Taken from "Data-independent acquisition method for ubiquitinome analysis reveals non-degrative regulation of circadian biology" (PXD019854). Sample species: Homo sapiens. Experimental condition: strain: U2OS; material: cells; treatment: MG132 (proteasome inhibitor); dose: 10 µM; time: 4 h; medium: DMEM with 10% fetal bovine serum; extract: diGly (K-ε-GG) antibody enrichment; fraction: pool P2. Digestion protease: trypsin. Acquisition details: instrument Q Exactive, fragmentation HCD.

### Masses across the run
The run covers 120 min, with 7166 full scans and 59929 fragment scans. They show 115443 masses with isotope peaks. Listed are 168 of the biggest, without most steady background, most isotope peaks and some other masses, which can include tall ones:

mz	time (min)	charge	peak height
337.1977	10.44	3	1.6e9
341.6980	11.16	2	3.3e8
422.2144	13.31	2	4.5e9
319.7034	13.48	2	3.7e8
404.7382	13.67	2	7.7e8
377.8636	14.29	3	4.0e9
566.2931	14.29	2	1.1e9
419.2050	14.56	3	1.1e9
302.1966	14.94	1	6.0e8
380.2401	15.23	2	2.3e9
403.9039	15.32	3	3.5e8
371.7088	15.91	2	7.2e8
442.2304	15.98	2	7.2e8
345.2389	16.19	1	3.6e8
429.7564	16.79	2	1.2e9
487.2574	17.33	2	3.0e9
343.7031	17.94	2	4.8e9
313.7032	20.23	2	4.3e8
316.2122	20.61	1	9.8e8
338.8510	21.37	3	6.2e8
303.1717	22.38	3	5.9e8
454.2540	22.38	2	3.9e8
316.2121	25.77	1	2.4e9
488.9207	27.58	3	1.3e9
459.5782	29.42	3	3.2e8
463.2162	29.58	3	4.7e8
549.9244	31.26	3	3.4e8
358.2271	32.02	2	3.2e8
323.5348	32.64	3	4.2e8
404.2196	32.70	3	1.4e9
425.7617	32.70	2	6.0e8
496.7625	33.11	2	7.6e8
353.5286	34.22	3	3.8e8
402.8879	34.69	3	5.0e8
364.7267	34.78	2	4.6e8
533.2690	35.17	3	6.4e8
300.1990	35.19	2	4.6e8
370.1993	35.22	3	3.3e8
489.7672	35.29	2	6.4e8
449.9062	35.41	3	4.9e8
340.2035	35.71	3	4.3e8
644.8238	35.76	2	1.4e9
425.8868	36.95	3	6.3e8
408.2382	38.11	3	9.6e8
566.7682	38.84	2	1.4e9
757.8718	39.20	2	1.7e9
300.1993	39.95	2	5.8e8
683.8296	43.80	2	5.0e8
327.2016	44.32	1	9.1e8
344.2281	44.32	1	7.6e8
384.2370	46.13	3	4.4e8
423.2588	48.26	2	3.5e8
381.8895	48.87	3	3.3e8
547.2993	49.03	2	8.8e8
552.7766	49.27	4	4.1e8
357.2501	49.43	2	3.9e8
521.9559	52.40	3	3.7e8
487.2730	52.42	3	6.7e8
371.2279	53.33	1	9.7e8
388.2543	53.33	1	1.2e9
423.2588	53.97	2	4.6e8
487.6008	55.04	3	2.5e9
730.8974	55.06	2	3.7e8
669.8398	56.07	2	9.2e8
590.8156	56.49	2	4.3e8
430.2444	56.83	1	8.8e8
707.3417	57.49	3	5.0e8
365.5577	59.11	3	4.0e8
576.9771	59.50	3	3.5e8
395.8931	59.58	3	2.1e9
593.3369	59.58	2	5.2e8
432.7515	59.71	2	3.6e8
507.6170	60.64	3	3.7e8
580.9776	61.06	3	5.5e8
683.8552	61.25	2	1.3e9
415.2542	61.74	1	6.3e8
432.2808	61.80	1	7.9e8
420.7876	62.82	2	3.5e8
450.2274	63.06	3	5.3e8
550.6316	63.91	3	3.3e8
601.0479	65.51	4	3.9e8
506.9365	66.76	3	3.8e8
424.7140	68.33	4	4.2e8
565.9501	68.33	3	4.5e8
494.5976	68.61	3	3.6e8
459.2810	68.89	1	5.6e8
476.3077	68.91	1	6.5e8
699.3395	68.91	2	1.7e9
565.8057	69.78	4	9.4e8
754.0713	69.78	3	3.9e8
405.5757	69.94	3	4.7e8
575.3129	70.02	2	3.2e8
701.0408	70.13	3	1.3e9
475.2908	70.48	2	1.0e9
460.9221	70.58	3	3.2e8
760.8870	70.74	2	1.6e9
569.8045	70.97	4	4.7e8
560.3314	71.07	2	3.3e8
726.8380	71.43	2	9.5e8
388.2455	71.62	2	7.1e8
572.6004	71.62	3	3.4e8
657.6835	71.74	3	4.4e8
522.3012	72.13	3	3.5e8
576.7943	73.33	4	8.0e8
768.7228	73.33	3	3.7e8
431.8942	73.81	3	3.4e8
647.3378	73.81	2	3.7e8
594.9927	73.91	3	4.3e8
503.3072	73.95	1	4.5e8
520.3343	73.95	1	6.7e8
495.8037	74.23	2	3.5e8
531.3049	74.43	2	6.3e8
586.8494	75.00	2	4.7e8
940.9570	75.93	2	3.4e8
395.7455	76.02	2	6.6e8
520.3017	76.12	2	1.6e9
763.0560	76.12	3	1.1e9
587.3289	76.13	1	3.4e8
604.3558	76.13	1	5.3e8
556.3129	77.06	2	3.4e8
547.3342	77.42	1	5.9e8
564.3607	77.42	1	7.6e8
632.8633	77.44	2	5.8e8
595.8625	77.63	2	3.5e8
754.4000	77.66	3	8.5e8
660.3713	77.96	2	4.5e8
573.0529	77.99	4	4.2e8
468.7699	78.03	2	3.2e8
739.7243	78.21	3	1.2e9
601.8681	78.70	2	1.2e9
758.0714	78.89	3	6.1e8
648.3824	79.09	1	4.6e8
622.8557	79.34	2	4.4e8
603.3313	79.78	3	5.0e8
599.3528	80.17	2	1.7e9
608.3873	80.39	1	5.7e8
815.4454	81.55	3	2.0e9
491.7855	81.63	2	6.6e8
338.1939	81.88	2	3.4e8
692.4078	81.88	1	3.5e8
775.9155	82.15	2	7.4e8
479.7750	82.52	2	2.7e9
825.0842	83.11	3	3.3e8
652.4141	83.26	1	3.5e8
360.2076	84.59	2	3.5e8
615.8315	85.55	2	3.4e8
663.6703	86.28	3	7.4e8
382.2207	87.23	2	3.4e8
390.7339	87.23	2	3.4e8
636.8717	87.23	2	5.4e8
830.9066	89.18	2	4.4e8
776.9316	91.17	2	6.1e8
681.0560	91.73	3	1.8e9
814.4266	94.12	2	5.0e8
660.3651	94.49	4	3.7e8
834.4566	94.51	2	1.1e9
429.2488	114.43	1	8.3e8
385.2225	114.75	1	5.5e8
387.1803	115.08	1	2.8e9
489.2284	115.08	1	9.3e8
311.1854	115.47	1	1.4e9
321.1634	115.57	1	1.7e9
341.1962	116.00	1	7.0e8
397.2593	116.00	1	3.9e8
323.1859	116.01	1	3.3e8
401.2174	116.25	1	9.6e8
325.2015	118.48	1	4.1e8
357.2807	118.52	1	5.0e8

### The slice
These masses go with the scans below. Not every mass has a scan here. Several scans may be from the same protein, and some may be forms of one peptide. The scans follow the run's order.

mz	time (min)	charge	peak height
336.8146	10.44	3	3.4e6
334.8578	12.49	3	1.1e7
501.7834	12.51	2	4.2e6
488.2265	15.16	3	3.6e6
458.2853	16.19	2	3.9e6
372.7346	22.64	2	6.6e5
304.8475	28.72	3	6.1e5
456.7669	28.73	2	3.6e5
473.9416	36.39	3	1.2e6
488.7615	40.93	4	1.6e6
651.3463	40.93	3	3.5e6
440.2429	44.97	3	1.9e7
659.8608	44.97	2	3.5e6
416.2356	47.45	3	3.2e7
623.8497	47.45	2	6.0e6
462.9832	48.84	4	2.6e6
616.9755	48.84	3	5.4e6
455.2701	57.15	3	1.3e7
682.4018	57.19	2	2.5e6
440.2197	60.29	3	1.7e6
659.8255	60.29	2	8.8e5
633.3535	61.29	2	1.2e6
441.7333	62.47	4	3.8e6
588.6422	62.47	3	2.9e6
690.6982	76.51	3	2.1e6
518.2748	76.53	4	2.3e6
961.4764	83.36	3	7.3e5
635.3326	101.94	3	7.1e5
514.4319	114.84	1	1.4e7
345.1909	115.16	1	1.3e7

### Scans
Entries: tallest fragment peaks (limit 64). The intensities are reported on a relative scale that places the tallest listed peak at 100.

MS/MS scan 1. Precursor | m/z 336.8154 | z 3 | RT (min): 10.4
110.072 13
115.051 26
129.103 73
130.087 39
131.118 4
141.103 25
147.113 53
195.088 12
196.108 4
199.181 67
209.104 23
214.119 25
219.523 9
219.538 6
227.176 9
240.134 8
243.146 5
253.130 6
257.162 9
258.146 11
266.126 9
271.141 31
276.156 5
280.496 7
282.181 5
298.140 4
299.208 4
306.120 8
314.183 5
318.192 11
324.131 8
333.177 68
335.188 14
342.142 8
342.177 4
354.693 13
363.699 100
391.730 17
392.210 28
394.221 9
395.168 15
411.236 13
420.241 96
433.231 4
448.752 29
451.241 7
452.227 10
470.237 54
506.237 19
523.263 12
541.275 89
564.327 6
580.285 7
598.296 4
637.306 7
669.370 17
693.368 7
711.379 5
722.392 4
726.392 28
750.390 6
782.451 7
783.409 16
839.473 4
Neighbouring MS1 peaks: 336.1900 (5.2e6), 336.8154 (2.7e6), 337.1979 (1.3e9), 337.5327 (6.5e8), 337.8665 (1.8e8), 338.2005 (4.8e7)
Suggested sequence: unknown

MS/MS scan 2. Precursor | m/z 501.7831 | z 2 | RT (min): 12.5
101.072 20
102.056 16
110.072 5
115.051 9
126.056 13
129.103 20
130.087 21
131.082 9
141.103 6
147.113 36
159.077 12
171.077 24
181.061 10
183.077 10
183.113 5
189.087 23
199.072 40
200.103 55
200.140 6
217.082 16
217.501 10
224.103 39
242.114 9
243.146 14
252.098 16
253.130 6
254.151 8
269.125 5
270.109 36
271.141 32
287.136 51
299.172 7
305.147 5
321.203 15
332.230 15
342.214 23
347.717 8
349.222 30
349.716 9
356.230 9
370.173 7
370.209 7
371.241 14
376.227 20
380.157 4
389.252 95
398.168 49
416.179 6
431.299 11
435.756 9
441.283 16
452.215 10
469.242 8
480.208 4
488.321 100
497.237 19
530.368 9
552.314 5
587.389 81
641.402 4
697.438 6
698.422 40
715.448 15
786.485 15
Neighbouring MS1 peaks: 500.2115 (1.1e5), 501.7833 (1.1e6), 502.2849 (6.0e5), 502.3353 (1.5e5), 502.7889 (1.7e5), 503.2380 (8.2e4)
Suggested sequence: ESAQVVK(gg)K, 99%
From: Adenylate cyclase type 3 (ADCY3, O60266)
Labelled peaks: 101.07 -> imm(Q), 102.06 -> a1, 129.10 -> y1-H2O, 130.09 -> y1-NH3, 131.08 -> internal-SA-CO, 147.11 -> y1, 159.08 -> internal-SA, 189.09 -> a2, 199.07 -> b2-H2O, 200.10 -> internal-AQ, 217.08 -> b2, 269.13 -> internal-SAQ-H2O, 270.11 -> b3-H2O, 287.14 -> internal-SAQ, 299.17 -> internal-AQV, 342.21 -> internal-VK(gg), 349.72 -> y5-NH3²⁺, 371.24 -> y2-H2O, 389.25 -> y2, 398.17 -> b4-H2O, 416.18 -> b4, 441.28 -> internal-VVK(gg), 488.32 -> y3, 497.24 -> b5-H2O, 587.39 -> y4, 698.42 -> y5-NH3, 715.45 -> y5, 786.49 -> y6

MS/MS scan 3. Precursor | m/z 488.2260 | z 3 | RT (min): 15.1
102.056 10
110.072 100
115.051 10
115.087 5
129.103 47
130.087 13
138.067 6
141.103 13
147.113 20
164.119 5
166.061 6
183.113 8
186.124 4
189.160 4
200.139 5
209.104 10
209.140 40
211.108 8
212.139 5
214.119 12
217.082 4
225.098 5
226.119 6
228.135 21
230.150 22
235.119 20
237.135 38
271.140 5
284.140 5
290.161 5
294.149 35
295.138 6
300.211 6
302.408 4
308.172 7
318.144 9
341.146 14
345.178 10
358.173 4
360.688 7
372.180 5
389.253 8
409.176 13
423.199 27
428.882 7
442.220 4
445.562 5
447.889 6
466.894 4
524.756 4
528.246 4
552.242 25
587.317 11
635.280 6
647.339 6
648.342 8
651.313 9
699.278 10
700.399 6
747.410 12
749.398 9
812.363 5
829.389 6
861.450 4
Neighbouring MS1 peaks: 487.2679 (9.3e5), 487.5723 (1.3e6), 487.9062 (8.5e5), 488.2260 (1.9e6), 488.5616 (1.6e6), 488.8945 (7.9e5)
Suggested sequence: HVADEM(ox)LK(gg)DM(ox)K, 99%
From: Adenylate cyclase type 3 (ADCY3, O60266)
Labelled peaks: 102.06 -> imm(E), 110.07 -> imm(H), 129.10 -> y1-H2O, 130.09 -> y1-NH3, 147.11 -> y1, 209.14 -> a2, 230.15 -> y2-CH4SO, 237.14 -> b2, 290.16 -> b3-H2O, 294.15 -> y2, 308.17 -> b3, 345.18 -> y3-CH4SO, 358.17 -> internal-K(gg)D, 409.18 -> y3, 423.20 -> b4, 466.89 -> prec-CH4SO³⁺, 552.24 -> b5, 587.32 -> y4-CH4SO, 635.28 -> b6-CH4SO, 651.31 -> y4, 699.28 -> b6, 700.40 -> y5-CH4SO, 812.36 -> b7

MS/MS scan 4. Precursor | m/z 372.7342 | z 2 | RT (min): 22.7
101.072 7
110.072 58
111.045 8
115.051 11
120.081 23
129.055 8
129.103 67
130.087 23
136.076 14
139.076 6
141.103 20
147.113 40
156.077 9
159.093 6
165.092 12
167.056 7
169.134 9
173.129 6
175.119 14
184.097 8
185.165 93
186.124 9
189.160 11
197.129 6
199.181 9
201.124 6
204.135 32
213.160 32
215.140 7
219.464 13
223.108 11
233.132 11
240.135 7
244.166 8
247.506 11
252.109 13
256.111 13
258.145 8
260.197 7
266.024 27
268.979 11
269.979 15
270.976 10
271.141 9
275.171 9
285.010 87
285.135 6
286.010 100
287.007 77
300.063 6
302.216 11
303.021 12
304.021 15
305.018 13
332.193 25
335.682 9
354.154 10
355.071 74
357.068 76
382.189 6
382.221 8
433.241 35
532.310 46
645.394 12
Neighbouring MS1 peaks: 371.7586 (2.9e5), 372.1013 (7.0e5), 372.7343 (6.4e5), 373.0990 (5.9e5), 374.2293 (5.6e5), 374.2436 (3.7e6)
Suggested sequence: VLVTGAGK, 99%
From: L-xylulose reductase (DCXR, Q7Z4W1)
Labelled peaks: 129.10 -> y1-H2O, 130.09 -> y1-NH3, 147.11 -> y1, 185.17 -> a2, 186.12 -> y2-H2O, 204.14 -> y2, 213.16 -> b2, 258.15 -> y3-NH3, 275.17 -> y3, 332.19 -> y4, 433.24 -> y5, 532.31 -> y6, 645.39 -> y7

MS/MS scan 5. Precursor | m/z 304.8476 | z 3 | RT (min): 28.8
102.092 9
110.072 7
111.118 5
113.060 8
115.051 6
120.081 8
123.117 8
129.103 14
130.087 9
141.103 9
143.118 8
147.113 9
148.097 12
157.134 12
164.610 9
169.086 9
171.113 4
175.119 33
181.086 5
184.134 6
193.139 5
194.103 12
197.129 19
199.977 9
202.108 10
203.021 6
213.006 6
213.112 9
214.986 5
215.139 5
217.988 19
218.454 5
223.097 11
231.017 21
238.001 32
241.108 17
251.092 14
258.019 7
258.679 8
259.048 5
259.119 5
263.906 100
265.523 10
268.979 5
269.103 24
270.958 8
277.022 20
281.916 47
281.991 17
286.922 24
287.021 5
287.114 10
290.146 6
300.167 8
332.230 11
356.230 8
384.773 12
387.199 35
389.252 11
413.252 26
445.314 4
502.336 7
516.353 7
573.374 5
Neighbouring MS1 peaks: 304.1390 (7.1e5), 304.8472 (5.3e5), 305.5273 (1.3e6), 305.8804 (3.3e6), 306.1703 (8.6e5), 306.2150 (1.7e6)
Suggested sequence: K(gg)GLLPDR, 90%
From: Adenylate cyclase type 3 (ADCY3, O60266)
Labelled peaks: 175.12 -> y1, 194.10 -> y3²⁺, 290.15 -> y2, 300.17 -> b2, 387.20 -> y3, 413.25 -> b3

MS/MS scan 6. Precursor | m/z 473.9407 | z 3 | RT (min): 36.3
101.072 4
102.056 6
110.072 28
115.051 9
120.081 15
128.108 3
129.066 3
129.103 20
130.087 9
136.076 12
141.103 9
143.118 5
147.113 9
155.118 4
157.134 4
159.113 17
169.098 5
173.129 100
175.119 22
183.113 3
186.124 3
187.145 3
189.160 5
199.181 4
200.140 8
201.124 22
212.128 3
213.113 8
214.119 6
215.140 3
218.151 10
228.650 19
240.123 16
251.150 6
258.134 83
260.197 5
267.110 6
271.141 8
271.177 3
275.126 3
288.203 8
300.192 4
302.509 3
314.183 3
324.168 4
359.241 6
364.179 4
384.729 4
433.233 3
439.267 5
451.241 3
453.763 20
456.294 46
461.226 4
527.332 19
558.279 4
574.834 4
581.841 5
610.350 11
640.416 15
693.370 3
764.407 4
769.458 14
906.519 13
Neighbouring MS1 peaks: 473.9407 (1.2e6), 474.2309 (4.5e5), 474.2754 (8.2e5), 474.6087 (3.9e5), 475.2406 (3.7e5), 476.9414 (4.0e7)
Suggested sequence: SLAK(gg)HELAPALR, 99%
From: FH1/FH2 domain-containing protein 1 (FHOD1, Q9Y613)
Labelled peaks: 102.06 -> imm(E), 110.07 -> imm(H), 141.10 -> internal-AP-CO, 169.10 -> internal-AP, 173.13 -> a2, 175.12 -> y1, 183.11 -> b2-H2O, 201.12 -> b2, 228.65 -> y4²⁺, 267.11 -> internal-HE, 271.18 -> y2-NH3, 288.20 -> y2, 314.18 -> internal-AK(gg), 359.24 -> y3, 439.27 -> y4-NH3, 451.24 -> internal-AK(gg)H, 453.76 -> y8²⁺, 456.29 -> y4, 527.33 -> y5, 574.83 -> y9²⁺, 610.35 -> y10²⁺, 640.42 -> y6, 769.46 -> y7, 906.52 -> y8

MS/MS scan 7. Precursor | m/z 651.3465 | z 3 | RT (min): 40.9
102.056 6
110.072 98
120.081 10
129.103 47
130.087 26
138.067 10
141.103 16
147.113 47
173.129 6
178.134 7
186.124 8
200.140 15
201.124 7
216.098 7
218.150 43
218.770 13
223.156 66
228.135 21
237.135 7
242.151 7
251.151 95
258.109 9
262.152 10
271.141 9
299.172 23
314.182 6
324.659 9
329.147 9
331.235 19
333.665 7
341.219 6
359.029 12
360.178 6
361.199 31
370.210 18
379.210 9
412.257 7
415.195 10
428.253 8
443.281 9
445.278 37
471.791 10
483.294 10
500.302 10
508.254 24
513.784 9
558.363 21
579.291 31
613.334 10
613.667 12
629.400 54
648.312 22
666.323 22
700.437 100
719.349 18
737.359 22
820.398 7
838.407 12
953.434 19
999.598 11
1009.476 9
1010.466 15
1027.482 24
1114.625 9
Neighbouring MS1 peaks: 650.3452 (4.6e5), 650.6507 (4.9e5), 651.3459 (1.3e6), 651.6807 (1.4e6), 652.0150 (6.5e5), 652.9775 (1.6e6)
Suggested sequence: HLQEASATDGK(gg)AAINLAK, 99%
From: Isoform 2 of Protein GPR107 (GPR107, Q5VW38-2)
Labelled peaks: 102.06 -> imm(E), 110.07 -> imm(H), 129.10 -> y1-H2O, 130.09 -> y1-NH3, 147.11 -> y1, 200.14 -> y2-H2O, 201.12 -> y2-NH3, 218.15 -> y2, 223.16 -> a2, 228.14 -> internal-IN, 242.15 -> internal-LQ, 251.15 -> b2, 258.11 -> internal-QE, 299.17 -> internal-AIN, 314.18 -> internal-K(gg)A, 324.66 -> b6-H2O²⁺, 329.15 -> internal-QEA, 331.24 -> y3, 333.67 -> b6²⁺, 341.22 -> internal-INL, 360.18 -> b7-H2O²⁺, 361.20 -> b3-H2O, 370.21 -> internal-AAIN, 379.21 -> b3, 412.26 -> internal-AINL, 415.20 -> internal-DGK(gg), 428.25 -> y4-NH3, 445.28 -> y4, 471.79 -> y8²⁺, 500.30 -> y9²⁺, 508.25 -> b4, 558.36 -> y5, 579.29 -> b5, 629.40 -> y6, 648.31 -> b6-H2O, 666.32 -> b6, 700.44 -> y7, 719.35 -> b7-H2O, 737.36 -> b7, 820.40 -> b8-H2O, 838.41 -> b8, 953.43 -> b9, 999.60 -> y9, 1010.47 -> b10, 1114.63 -> y10

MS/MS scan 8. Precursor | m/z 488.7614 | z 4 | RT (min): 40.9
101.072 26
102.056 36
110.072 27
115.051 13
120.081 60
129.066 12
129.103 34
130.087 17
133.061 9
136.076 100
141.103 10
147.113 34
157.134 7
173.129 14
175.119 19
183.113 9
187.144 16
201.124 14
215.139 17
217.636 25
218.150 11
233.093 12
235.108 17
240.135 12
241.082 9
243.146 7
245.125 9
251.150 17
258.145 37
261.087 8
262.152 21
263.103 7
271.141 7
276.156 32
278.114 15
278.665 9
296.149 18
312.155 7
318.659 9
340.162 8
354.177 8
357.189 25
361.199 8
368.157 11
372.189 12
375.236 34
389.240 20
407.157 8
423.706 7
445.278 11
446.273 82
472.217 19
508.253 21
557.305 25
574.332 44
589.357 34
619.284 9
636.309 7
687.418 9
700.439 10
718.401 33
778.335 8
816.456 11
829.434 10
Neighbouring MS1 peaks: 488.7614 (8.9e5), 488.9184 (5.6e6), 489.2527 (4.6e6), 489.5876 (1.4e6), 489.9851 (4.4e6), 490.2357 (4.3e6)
The same neutral mass as scan 7, in a different charge state and at about the same time. Shared peaks include scan 7's b2, b4, y1, y2, y4 and y7.
Suggested sequence: HLQEASATDGK(gg)AAINLAK, 90%
From: Isoform 2 of Protein GPR107 (GPR107, Q5VW38-2)
Labelled peaks: 101.07 -> imm(Q), 102.06 -> imm(E), 110.07 -> imm(H), 129.10 -> y1-H2O, 130.09 -> y1-NH3, 147.11 -> y1, 201.12 -> y2-NH3, 218.15 -> y2, 251.15 -> b2, 361.20 -> b3-H2O, 445.28 -> y4, 508.25 -> b4, 700.44 -> y7

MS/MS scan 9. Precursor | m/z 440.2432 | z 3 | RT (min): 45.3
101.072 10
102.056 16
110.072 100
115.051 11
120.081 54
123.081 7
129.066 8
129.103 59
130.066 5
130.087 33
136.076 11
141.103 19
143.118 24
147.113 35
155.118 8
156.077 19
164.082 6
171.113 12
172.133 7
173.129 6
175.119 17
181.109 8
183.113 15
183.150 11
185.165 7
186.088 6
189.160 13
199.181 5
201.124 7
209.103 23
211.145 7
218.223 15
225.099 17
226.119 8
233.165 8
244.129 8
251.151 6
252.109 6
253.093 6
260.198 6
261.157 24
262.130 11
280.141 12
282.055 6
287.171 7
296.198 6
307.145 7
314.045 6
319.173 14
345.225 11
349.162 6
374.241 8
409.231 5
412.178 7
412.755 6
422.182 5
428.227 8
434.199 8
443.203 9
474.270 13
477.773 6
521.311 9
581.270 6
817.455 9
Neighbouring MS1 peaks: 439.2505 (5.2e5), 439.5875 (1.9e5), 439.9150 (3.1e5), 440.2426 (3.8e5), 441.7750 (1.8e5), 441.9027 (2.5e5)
Suggested sequence: K(gg)QGLEQFINK, 99%
From: Sorting nexin-3 (SNX3, O60493)
Labelled peaks: 101.07 -> imm(Q), 102.06 -> imm(E), 120.08 -> imm(F), 129.10 -> y1-H2O, 130.09 -> y1-NH3, 147.11 -> y1, 244.13 -> y2-NH3, 261.16 -> y2, 374.24 -> y3, 428.23 -> b3, 521.31 -> y4

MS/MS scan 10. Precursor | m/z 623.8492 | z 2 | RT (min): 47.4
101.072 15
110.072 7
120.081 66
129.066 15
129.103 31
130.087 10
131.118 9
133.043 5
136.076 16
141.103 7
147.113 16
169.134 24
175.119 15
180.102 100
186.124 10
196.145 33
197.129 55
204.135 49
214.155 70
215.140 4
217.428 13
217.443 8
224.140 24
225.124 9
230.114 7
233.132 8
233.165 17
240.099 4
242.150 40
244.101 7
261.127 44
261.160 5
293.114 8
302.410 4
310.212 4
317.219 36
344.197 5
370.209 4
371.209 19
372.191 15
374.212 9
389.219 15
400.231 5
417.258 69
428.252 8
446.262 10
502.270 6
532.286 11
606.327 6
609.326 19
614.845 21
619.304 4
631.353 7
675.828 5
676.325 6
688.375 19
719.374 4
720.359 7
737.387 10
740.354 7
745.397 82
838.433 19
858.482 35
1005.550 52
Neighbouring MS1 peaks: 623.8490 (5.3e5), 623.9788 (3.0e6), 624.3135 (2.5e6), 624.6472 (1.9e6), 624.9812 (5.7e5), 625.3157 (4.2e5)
Suggested sequence: QIFLGGVDK(gg)R, 99%
From: ADP/ATP translocase 2 (SLC25A5, P05141)
Labelled peaks: 101.07 -> a1, 120.08 -> imm(F), 175.12 -> y1, 214.16 -> a2, 224.14 -> b2-H2O, 225.12 -> b2-NH3, 233.17 -> internal-IF-CO, 242.15 -> b2, 261.16 -> internal-IF, 371.21 -> b3-H2O, 372.19 -> b3-NH3, 389.22 -> b3, 400.23 -> y2-NH3, 417.26 -> y2, 532.29 -> y3, 614.85 -> prec-H2O²⁺, 631.35 -> y4, 688.38 -> y5, 745.40 -> y6, 858.48 -> y7, 1005.55 -> y8

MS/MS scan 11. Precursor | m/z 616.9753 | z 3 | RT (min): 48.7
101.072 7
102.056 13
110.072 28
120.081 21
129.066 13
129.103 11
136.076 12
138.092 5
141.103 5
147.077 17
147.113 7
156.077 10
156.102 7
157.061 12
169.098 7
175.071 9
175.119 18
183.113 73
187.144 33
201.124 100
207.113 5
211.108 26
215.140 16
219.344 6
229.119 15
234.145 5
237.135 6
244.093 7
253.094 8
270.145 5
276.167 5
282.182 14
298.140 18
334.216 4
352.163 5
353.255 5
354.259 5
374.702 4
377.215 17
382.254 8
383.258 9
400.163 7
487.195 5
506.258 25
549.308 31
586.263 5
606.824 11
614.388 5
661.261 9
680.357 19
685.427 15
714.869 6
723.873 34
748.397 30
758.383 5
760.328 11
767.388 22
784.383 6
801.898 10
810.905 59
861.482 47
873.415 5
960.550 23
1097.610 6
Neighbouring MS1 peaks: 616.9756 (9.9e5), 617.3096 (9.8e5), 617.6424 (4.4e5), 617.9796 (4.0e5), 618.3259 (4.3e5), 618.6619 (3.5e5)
Suggested sequence: EVSSSFDHVIK(gg)ETTR, 99%
From: Mitochondrial carrier homolog 2 (MTCH2, Q9Y6C9)
Labelled peaks: 102.06 -> a1, 110.07 -> imm(H), 120.08 -> imm(F), 147.08 -> internal-SS-CO, 157.06 -> internal-SS-H2O, 175.07 -> internal-SS, 175.12 -> y1, 201.12 -> a2, 211.11 -> b2-H2O, 229.12 -> b2, 237.14 -> internal-HV, 253.09 -> internal-DH, 276.17 -> y2, 298.14 -> b3-H2O, 352.16 -> internal-DHV, 374.70 -> y5²⁺, 377.22 -> y3, 400.16 -> internal-FDH, 487.20 -> internal-SFDH, 506.26 -> y4, 549.31 -> y8²⁺, 606.82 -> y9²⁺, 680.36 -> y10²⁺, 714.87 -> y11-H2O²⁺, 723.87 -> y11²⁺, 748.40 -> y5, 758.38 -> y12-H2O²⁺, 767.39 -> y12²⁺, 801.90 -> y13-H2O²⁺, 810.91 -> y13²⁺, 861.48 -> y6, 960.55 -> y7, 1097.61 -> y8

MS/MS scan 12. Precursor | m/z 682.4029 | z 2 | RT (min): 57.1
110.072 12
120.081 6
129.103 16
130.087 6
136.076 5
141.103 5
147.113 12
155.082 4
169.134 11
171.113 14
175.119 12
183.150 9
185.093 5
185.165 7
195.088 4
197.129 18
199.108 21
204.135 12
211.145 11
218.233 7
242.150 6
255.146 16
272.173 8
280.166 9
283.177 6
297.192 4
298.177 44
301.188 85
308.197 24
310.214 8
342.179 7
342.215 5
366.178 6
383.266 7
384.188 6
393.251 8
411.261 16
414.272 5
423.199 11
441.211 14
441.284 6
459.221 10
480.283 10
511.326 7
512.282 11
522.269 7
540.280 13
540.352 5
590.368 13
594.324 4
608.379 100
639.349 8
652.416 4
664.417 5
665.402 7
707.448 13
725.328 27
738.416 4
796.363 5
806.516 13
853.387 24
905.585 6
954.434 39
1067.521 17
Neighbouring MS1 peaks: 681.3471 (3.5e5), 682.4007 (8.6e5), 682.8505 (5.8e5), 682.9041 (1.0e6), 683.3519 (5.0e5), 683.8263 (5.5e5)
Suggested sequence: ESK(gg)VVVPPLPGK, 99%
From: Sorting nexin-3 (SNX3, O60493)
Labelled peaks: 129.10 -> y1-H2O, 130.09 -> y1-NH3, 147.11 -> y1, 204.14 -> y2, 283.18 -> y3-H2O, 301.19 -> y3, 308.20 -> internal-PPL, 393.25 -> internal-VVPP, 414.27 -> y4, 441.21 -> b3-H2O, 441.28 -> internal-K(gg)VV, 459.22 -> b3, 511.33 -> y5, 540.28 -> b4-H2O, 540.35 -> internal-K(gg)VVV, 608.38 -> y6, 639.35 -> b5-H2O, 707.45 -> y7, 738.42 -> b6-H2O, 806.52 -> y8, 905.59 -> y9

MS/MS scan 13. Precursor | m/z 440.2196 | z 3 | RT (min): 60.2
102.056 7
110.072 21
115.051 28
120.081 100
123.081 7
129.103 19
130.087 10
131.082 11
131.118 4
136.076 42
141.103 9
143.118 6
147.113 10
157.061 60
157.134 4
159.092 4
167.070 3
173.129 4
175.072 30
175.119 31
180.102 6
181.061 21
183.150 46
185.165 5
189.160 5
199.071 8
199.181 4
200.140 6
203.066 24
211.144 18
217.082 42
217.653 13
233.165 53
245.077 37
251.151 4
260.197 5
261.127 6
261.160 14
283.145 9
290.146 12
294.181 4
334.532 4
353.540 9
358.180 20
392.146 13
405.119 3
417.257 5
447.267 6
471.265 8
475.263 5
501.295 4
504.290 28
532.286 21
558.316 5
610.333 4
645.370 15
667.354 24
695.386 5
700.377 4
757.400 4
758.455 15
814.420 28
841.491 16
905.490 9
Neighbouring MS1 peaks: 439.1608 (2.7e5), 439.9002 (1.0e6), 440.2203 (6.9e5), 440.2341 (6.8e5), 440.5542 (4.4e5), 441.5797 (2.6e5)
Suggested sequence: DEFIFYSK(gg)R, 99%
From: Uridine-cytidine kinase-like 1 (UCKL1, Q9NWZ5)
Labelled peaks: 102.06 -> imm(E), 120.08 -> imm(F), 136.08 -> imm(Y), 175.12 -> y1, 217.08 -> a2, 245.08 -> b2, 392.15 -> b3, 417.26 -> y2, 504.29 -> y3, 667.35 -> y4, 814.42 -> y5

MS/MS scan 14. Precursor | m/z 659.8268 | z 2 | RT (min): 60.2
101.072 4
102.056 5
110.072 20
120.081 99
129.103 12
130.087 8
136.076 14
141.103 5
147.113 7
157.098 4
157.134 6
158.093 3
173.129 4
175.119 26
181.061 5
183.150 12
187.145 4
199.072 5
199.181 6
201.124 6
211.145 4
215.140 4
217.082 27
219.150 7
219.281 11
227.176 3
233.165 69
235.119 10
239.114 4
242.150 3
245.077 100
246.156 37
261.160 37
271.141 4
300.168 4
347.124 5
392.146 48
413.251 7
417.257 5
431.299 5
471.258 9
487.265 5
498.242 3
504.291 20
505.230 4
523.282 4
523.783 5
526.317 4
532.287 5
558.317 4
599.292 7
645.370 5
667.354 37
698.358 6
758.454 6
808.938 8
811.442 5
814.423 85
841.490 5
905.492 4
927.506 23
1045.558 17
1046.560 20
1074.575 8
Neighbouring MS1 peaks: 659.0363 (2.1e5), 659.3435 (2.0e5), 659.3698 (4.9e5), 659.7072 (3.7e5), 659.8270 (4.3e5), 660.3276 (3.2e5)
Same neutral mass as scan 13, in a different charge state and at about the same time. The peaks in common include that scan's b2, b3, y1, y2, y3, y4 and y5.
Suggested sequence: DEFIFYSK(gg)R, 99%
From: Uridine-cytidine kinase-like 1 (UCKL1, Q9NWZ5)
Labelled peaks: 102.06 -> imm(E), 120.08 -> imm(F), 136.08 -> imm(Y), 158.09 -> y1-NH3, 175.12 -> y1, 217.08 -> a2, 233.17 -> internal-FI-CO, 245.08 -> b2, 261.16 -> internal-FI, 392.15 -> b3, 417.26 -> y2, 487.27 -> y3-NH3, 504.29 -> y3, 505.23 -> b4, 667.35 -> y4, 814.42 -> y5, 927.51 -> y6, 1074.58 -> y7

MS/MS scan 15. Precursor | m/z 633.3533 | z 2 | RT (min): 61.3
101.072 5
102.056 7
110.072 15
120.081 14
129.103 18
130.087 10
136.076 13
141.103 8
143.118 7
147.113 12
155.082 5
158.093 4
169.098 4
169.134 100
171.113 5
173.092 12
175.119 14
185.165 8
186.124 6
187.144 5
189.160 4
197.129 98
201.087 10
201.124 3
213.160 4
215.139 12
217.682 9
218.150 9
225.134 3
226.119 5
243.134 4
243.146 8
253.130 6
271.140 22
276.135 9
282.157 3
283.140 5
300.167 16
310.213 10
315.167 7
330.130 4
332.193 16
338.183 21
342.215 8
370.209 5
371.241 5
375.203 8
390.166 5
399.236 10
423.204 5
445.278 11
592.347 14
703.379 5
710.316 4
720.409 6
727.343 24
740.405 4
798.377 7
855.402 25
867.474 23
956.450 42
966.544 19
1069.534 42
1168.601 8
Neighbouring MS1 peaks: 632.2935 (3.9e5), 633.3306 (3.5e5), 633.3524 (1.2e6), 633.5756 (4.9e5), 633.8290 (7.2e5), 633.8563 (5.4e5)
Suggested sequence: unidentified

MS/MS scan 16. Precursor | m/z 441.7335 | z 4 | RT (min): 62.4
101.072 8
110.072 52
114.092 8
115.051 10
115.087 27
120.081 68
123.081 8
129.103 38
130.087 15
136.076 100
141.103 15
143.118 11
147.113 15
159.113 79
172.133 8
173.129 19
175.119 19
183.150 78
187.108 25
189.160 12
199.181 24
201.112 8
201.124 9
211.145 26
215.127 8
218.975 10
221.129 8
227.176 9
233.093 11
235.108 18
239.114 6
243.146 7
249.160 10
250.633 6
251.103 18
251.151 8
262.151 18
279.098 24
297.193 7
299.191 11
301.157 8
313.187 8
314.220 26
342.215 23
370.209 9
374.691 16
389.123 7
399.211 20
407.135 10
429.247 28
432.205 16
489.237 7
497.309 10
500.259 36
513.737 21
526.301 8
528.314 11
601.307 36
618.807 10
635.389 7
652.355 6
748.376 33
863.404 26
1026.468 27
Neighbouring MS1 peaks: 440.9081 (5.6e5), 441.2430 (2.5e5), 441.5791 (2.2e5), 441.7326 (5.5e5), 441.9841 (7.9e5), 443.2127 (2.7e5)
Suggested sequence: SVK(gg)VPIYDFTTHSR, 99%
From: Uridine-cytidine kinase-like 1 (UCKL1, Q9NWZ5)
Labelled peaks: 110.07 -> imm(H), 120.08 -> imm(F), 136.08 -> imm(Y), 159.11 -> a2, 175.12 -> y1, 183.15 -> internal-PI-CO, 187.11 -> b2, 211.15 -> internal-PI, 215.13 -> b3²⁺, 239.11 -> internal-TH, 250.63 -> y4²⁺, 251.10 -> internal-YD-CO, 262.15 -> y2, 279.10 -> internal-YD, 301.16 -> y5²⁺, 313.19 -> b5²⁺, 314.22 -> internal-VK(gg)-CO, 342.22 -> internal-VK(gg), 374.69 -> y6²⁺, 399.21 -> y3, 429.25 -> b3, 432.21 -> y7²⁺, 489.24 -> internal-PIYD, 500.26 -> y4, 513.74 -> y8²⁺, 528.31 -> b4, 601.31 -> y5, 618.81 -> y10²⁺, 748.38 -> y6, 863.40 -> y7, 1026.47 -> y8

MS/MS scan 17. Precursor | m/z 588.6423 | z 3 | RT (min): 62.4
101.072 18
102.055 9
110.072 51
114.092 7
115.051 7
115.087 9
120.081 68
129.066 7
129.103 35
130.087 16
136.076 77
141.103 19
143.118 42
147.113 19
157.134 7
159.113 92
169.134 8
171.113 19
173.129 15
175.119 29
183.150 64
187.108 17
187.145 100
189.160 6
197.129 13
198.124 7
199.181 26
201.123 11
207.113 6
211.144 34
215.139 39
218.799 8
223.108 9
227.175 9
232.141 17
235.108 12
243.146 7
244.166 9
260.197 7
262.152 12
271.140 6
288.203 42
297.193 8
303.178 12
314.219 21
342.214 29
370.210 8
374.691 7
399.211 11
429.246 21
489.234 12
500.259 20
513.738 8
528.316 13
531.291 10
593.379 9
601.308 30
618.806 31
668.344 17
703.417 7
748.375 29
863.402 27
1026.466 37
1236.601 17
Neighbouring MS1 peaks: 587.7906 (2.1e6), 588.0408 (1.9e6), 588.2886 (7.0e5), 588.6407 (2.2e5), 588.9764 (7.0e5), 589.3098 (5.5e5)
Same neutral mass as scan 16, in a different charge state and at about the same time. The peaks in common include scan 16's y4, y5, y6, y6²⁺, y7, y8, y8²⁺ and y10²⁺.
Suggested sequence: SVK(gg)VPIYDFTTHSR, 99%
From: Uridine-cytidine kinase-like 1 (UCKL1, Q9NWZ5)
Labelled peaks: 110.07 -> imm(H), 120.08 -> imm(F), 136.08 -> imm(Y), 159.11 -> a2, 169.13 -> internal-VP-CO, 175.12 -> y1, 183.15 -> internal-PI-CO, 187.11 -> b2, 197.13 -> internal-VP, 211.14 -> internal-PI, 262.15 -> y2, 314.22 -> internal-VK(gg)-CO, 342.21 -> internal-VK(gg), 374.69 -> y6²⁺, 399.21 -> y3, 429.25 -> b3, 489.23 -> internal-PIYD, 500.26 -> y4, 513.74 -> y8²⁺, 528.32 -> b4, 601.31 -> y5, 618.81 -> y10²⁺, 668.34 -> y11²⁺, 748.38 -> y6, 863.40 -> y7, 1026.47 -> y8, 1236.60 -> y10

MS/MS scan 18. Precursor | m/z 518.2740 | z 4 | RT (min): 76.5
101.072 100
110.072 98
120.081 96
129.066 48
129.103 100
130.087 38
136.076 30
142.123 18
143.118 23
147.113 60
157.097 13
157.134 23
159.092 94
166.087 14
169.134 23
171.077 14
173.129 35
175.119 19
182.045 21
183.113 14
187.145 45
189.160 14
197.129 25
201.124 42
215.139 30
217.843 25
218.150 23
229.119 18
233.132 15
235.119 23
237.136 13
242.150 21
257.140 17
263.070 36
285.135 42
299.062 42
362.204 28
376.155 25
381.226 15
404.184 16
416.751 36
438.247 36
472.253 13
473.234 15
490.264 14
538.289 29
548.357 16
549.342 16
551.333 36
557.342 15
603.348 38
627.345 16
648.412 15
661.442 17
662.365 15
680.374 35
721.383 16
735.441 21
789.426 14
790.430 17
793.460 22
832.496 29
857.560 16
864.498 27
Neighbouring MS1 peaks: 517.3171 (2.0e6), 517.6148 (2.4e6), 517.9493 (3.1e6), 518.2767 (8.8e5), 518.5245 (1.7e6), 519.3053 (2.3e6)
Suggested sequence: GALDM(ox)LTK(gg)VM(ox)ALELGPHK, 99%
From: L-xylulose reductase (DCXR, Q7Z4W1)
Labelled peaks: 101.07 -> a2, 110.07 -> imm(H), 129.07 -> b2, 129.10 -> y1-H2O, 130.09 -> y1-NH3, 147.11 -> y1, 242.15 -> b3, 376.16 -> internal-LDM(ox), 381.23 -> y3, 438.25 -> y4, 551.33 -> y5, 662.37 -> y6-H2O, 680.37 -> y6, 793.46 -> y7, 864.50 -> y8
Further peaks fit a co-eluting peptide: LTSTVM(ox)LWLQTNK, charge 3, m/z 517.61; its peaks: 215.14 -> b2, 362.20 -> y3, 490.26 -> y4, 603.35 -> y5, 789.43 -> y6

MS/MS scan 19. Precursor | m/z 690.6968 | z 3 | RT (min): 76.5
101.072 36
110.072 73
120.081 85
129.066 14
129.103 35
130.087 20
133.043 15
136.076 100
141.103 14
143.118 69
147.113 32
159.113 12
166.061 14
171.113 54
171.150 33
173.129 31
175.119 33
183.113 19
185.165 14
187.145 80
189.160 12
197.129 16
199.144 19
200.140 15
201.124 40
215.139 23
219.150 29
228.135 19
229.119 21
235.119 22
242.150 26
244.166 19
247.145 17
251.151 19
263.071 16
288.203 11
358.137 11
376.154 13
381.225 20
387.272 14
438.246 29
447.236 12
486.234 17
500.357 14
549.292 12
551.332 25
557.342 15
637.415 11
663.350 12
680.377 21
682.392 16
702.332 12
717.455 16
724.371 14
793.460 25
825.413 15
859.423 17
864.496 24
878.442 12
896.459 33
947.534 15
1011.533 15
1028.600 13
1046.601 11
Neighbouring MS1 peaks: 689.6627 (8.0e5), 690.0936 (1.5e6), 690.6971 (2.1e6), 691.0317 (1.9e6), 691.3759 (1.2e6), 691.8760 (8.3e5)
Same neutral mass as scan 18, in a different charge state and at about the same time. The peaks in common include scan 18's b3, y1, y3, y4, y5, y6, y7 and y8.
Suggested sequence: GALDM(ox)LTK(gg)VM(ox)ALELGPHK, 99%
From: L-xylulose reductase (DCXR, Q7Z4W1)
Labelled peaks: 101.07 -> a2, 110.07 -> imm(H), 129.07 -> b2, 129.10 -> y1-H2O, 130.09 -> y1-NH3, 147.11 -> y1, 242.15 -> b3, 376.15 -> internal-LDM(ox), 381.23 -> y3, 438.25 -> y4, 551.33 -> y5, 663.35 -> y6-NH3, 680.38 -> y6, 793.46 -> y7, 864.50 -> y8, 947.53 -> y9-CH4SO, 1011.53 -> y9, 1046.60 -> y10-CH4SO

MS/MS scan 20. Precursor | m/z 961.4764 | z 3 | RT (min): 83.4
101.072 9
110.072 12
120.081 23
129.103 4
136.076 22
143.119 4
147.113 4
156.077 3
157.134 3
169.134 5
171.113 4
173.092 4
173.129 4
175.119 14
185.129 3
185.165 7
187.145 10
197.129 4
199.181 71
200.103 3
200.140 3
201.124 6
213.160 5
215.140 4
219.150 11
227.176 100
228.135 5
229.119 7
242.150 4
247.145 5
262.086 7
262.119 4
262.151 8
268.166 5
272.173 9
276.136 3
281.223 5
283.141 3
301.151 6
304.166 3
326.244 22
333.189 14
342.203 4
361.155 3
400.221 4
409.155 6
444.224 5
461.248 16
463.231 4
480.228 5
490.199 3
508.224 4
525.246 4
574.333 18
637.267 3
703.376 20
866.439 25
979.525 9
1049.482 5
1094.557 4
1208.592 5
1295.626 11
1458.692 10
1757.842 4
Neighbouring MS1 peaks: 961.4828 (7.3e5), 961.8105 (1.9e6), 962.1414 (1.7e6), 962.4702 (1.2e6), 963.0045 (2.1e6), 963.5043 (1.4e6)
Suggested sequence: LLVFGGM(ox)VEYGK(gg)YSNDLYELQASR, 99%
From: Host cell factor 1 (HCFC1, P51610)
Labelled peaks: 101.07 -> imm(Q), 120.08 -> imm(F), 136.08 -> imm(Y), 175.12 -> y1, 185.17 -> internal-LV-CO, 199.18 -> a2, 200.10 -> internal-QA, 201.12 -> internal-VE-CO, 213.16 -> internal-LV, 219.15 -> internal-VF-CO, 227.18 -> b2, 229.12 -> internal-VE, 242.15 -> internal-LQ, 247.15 -> internal-VF, 262.09 -> internal-GGM(ox), 262.12 -> internal-FGG, 262.15 -> y2, 304.17 -> internal-VFG, 326.24 -> b3, 333.19 -> y3, 361.16 -> internal-GGM(ox)V, 400.22 -> internal-LQAS, 409.16 -> internal-FGGM(ox), 444.22 -> y4-NH3, 461.25 -> y4, 463.23 -> internal-YGK(gg), 574.33 -> y5, 703.38 -> y6, 866.44 -> y7, 979.53 -> y8, 1094.56 -> y9, 1208.59 -> y10, 1295.63 -> y11, 1458.69 -> y12, 1757.84 -> y14

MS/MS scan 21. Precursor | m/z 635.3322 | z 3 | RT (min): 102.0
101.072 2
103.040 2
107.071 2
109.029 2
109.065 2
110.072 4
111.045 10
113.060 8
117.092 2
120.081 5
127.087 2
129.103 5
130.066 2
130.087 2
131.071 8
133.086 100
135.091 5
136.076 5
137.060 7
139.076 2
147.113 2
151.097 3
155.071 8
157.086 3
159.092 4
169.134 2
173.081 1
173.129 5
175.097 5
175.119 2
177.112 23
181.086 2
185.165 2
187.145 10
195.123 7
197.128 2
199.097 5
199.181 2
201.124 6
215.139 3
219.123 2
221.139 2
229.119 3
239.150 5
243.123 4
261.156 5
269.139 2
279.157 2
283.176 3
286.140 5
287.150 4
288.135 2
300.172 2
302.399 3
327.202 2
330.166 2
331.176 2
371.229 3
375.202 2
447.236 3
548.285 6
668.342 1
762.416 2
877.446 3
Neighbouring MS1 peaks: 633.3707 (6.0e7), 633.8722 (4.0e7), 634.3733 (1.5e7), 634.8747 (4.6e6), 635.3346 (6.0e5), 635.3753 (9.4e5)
Suggested sequence: LGDLWTLDIDTLTWNK, 90%
From: Host cell factor 1 (HCFC1, P51610)
Labelled peaks: 129.10 -> y1-H2O, 130.09 -> y1-NH3, 147.11 -> y1, 159.09 -> imm(W), 261.16 -> y2, 286.14 -> b3, 447.24 -> y3, 548.29 -> y4, 668.34 -> b6-H2O, 762.42 -> y6, 877.45 -> y7

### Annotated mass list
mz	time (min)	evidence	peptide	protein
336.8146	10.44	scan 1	unassigned	-
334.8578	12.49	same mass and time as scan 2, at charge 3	ESAQVVK(gg)K	ADCY3
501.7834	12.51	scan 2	ESAQVVK(gg)K	ADCY3
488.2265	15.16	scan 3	HVADEM(ox)LK(gg)DM(ox)K	ADCY3
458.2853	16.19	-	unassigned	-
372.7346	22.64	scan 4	VLVTGAGK	DCXR
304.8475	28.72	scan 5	K(gg)GLLPDR	ADCY3
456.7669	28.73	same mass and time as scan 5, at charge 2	K(gg)GLLPDR	ADCY3
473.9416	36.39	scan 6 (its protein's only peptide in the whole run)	SLAK(gg)HELAPALR	FHOD1 (rests on one peptide)
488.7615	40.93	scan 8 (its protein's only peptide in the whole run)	HLQEASATDGK(gg)AAINLAK	GPR107 (rests on one peptide)
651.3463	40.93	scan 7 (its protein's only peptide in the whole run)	HLQEASATDGK(gg)AAINLAK	GPR107 (rests on one peptide)
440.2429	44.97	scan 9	K(gg)QGLEQFINK	SNX3
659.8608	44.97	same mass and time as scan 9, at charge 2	K(gg)QGLEQFINK	SNX3
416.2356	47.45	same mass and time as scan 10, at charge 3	QIFLGGVDK(gg)R	SLC25A5
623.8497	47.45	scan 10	QIFLGGVDK(gg)R	SLC25A5
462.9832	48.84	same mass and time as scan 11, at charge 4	EVSSSFDHVIK(gg)ETTR	MTCH2
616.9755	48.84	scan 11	EVSSSFDHVIK(gg)ETTR	MTCH2
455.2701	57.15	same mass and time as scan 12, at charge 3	ESK(gg)VVVPPLPGK	SNX3
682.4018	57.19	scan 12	ESK(gg)VVVPPLPGK	SNX3
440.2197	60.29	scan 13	DEFIFYSK(gg)R	UCKL1
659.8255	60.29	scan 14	DEFIFYSK(gg)R	UCKL1
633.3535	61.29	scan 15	unassigned	-
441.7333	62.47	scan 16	SVK(gg)VPIYDFTTHSR	UCKL1
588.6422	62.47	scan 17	SVK(gg)VPIYDFTTHSR	UCKL1
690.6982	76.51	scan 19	GALDM(ox)LTK(gg)VM(ox)ALELGPHK	DCXR
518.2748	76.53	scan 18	GALDM(ox)LTK(gg)VM(ox)ALELGPHK	DCXR
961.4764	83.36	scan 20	LLVFGGM(ox)VEYGK(gg)YSNDLYELQASR	HCFC1
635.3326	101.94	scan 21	LGDLWTLDIDTLTWNK	HCFC1
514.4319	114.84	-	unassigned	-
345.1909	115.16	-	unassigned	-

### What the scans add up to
- Scans 2, 3 and 5: 3 peptides of Adenylate cyclase type 3 (ADCY3, O60266). These scans cover residues 127-133, 286-296 and 598-605 of its 1144 residues.
- Scans 4, 18 and 19: 2 peptides of L-xylulose reductase (DCXR, Q7Z4W1). These scans cover residues 10-17 and 154-171 of its 244 residues.
- Scans 9 and 12: 2 peptides of Sorting nexin-3 (SNX3, O60493). These scans cover residues 84-95 and 119-128 of its 162 residues.
- Scans 13, 14, 16 and 17: 2 peptides of Uridine-cytidine kinase-like 1 (UCKL1, Q9NWZ5). These scans cover residues 177-190 and 348-356 of its 548 residues.
- Scans 20 and 21: 2 peptides of Host cell factor 1 (HCFC1, P51610). These scans cover residues 94-117 and 229-244 of its 2035 residues.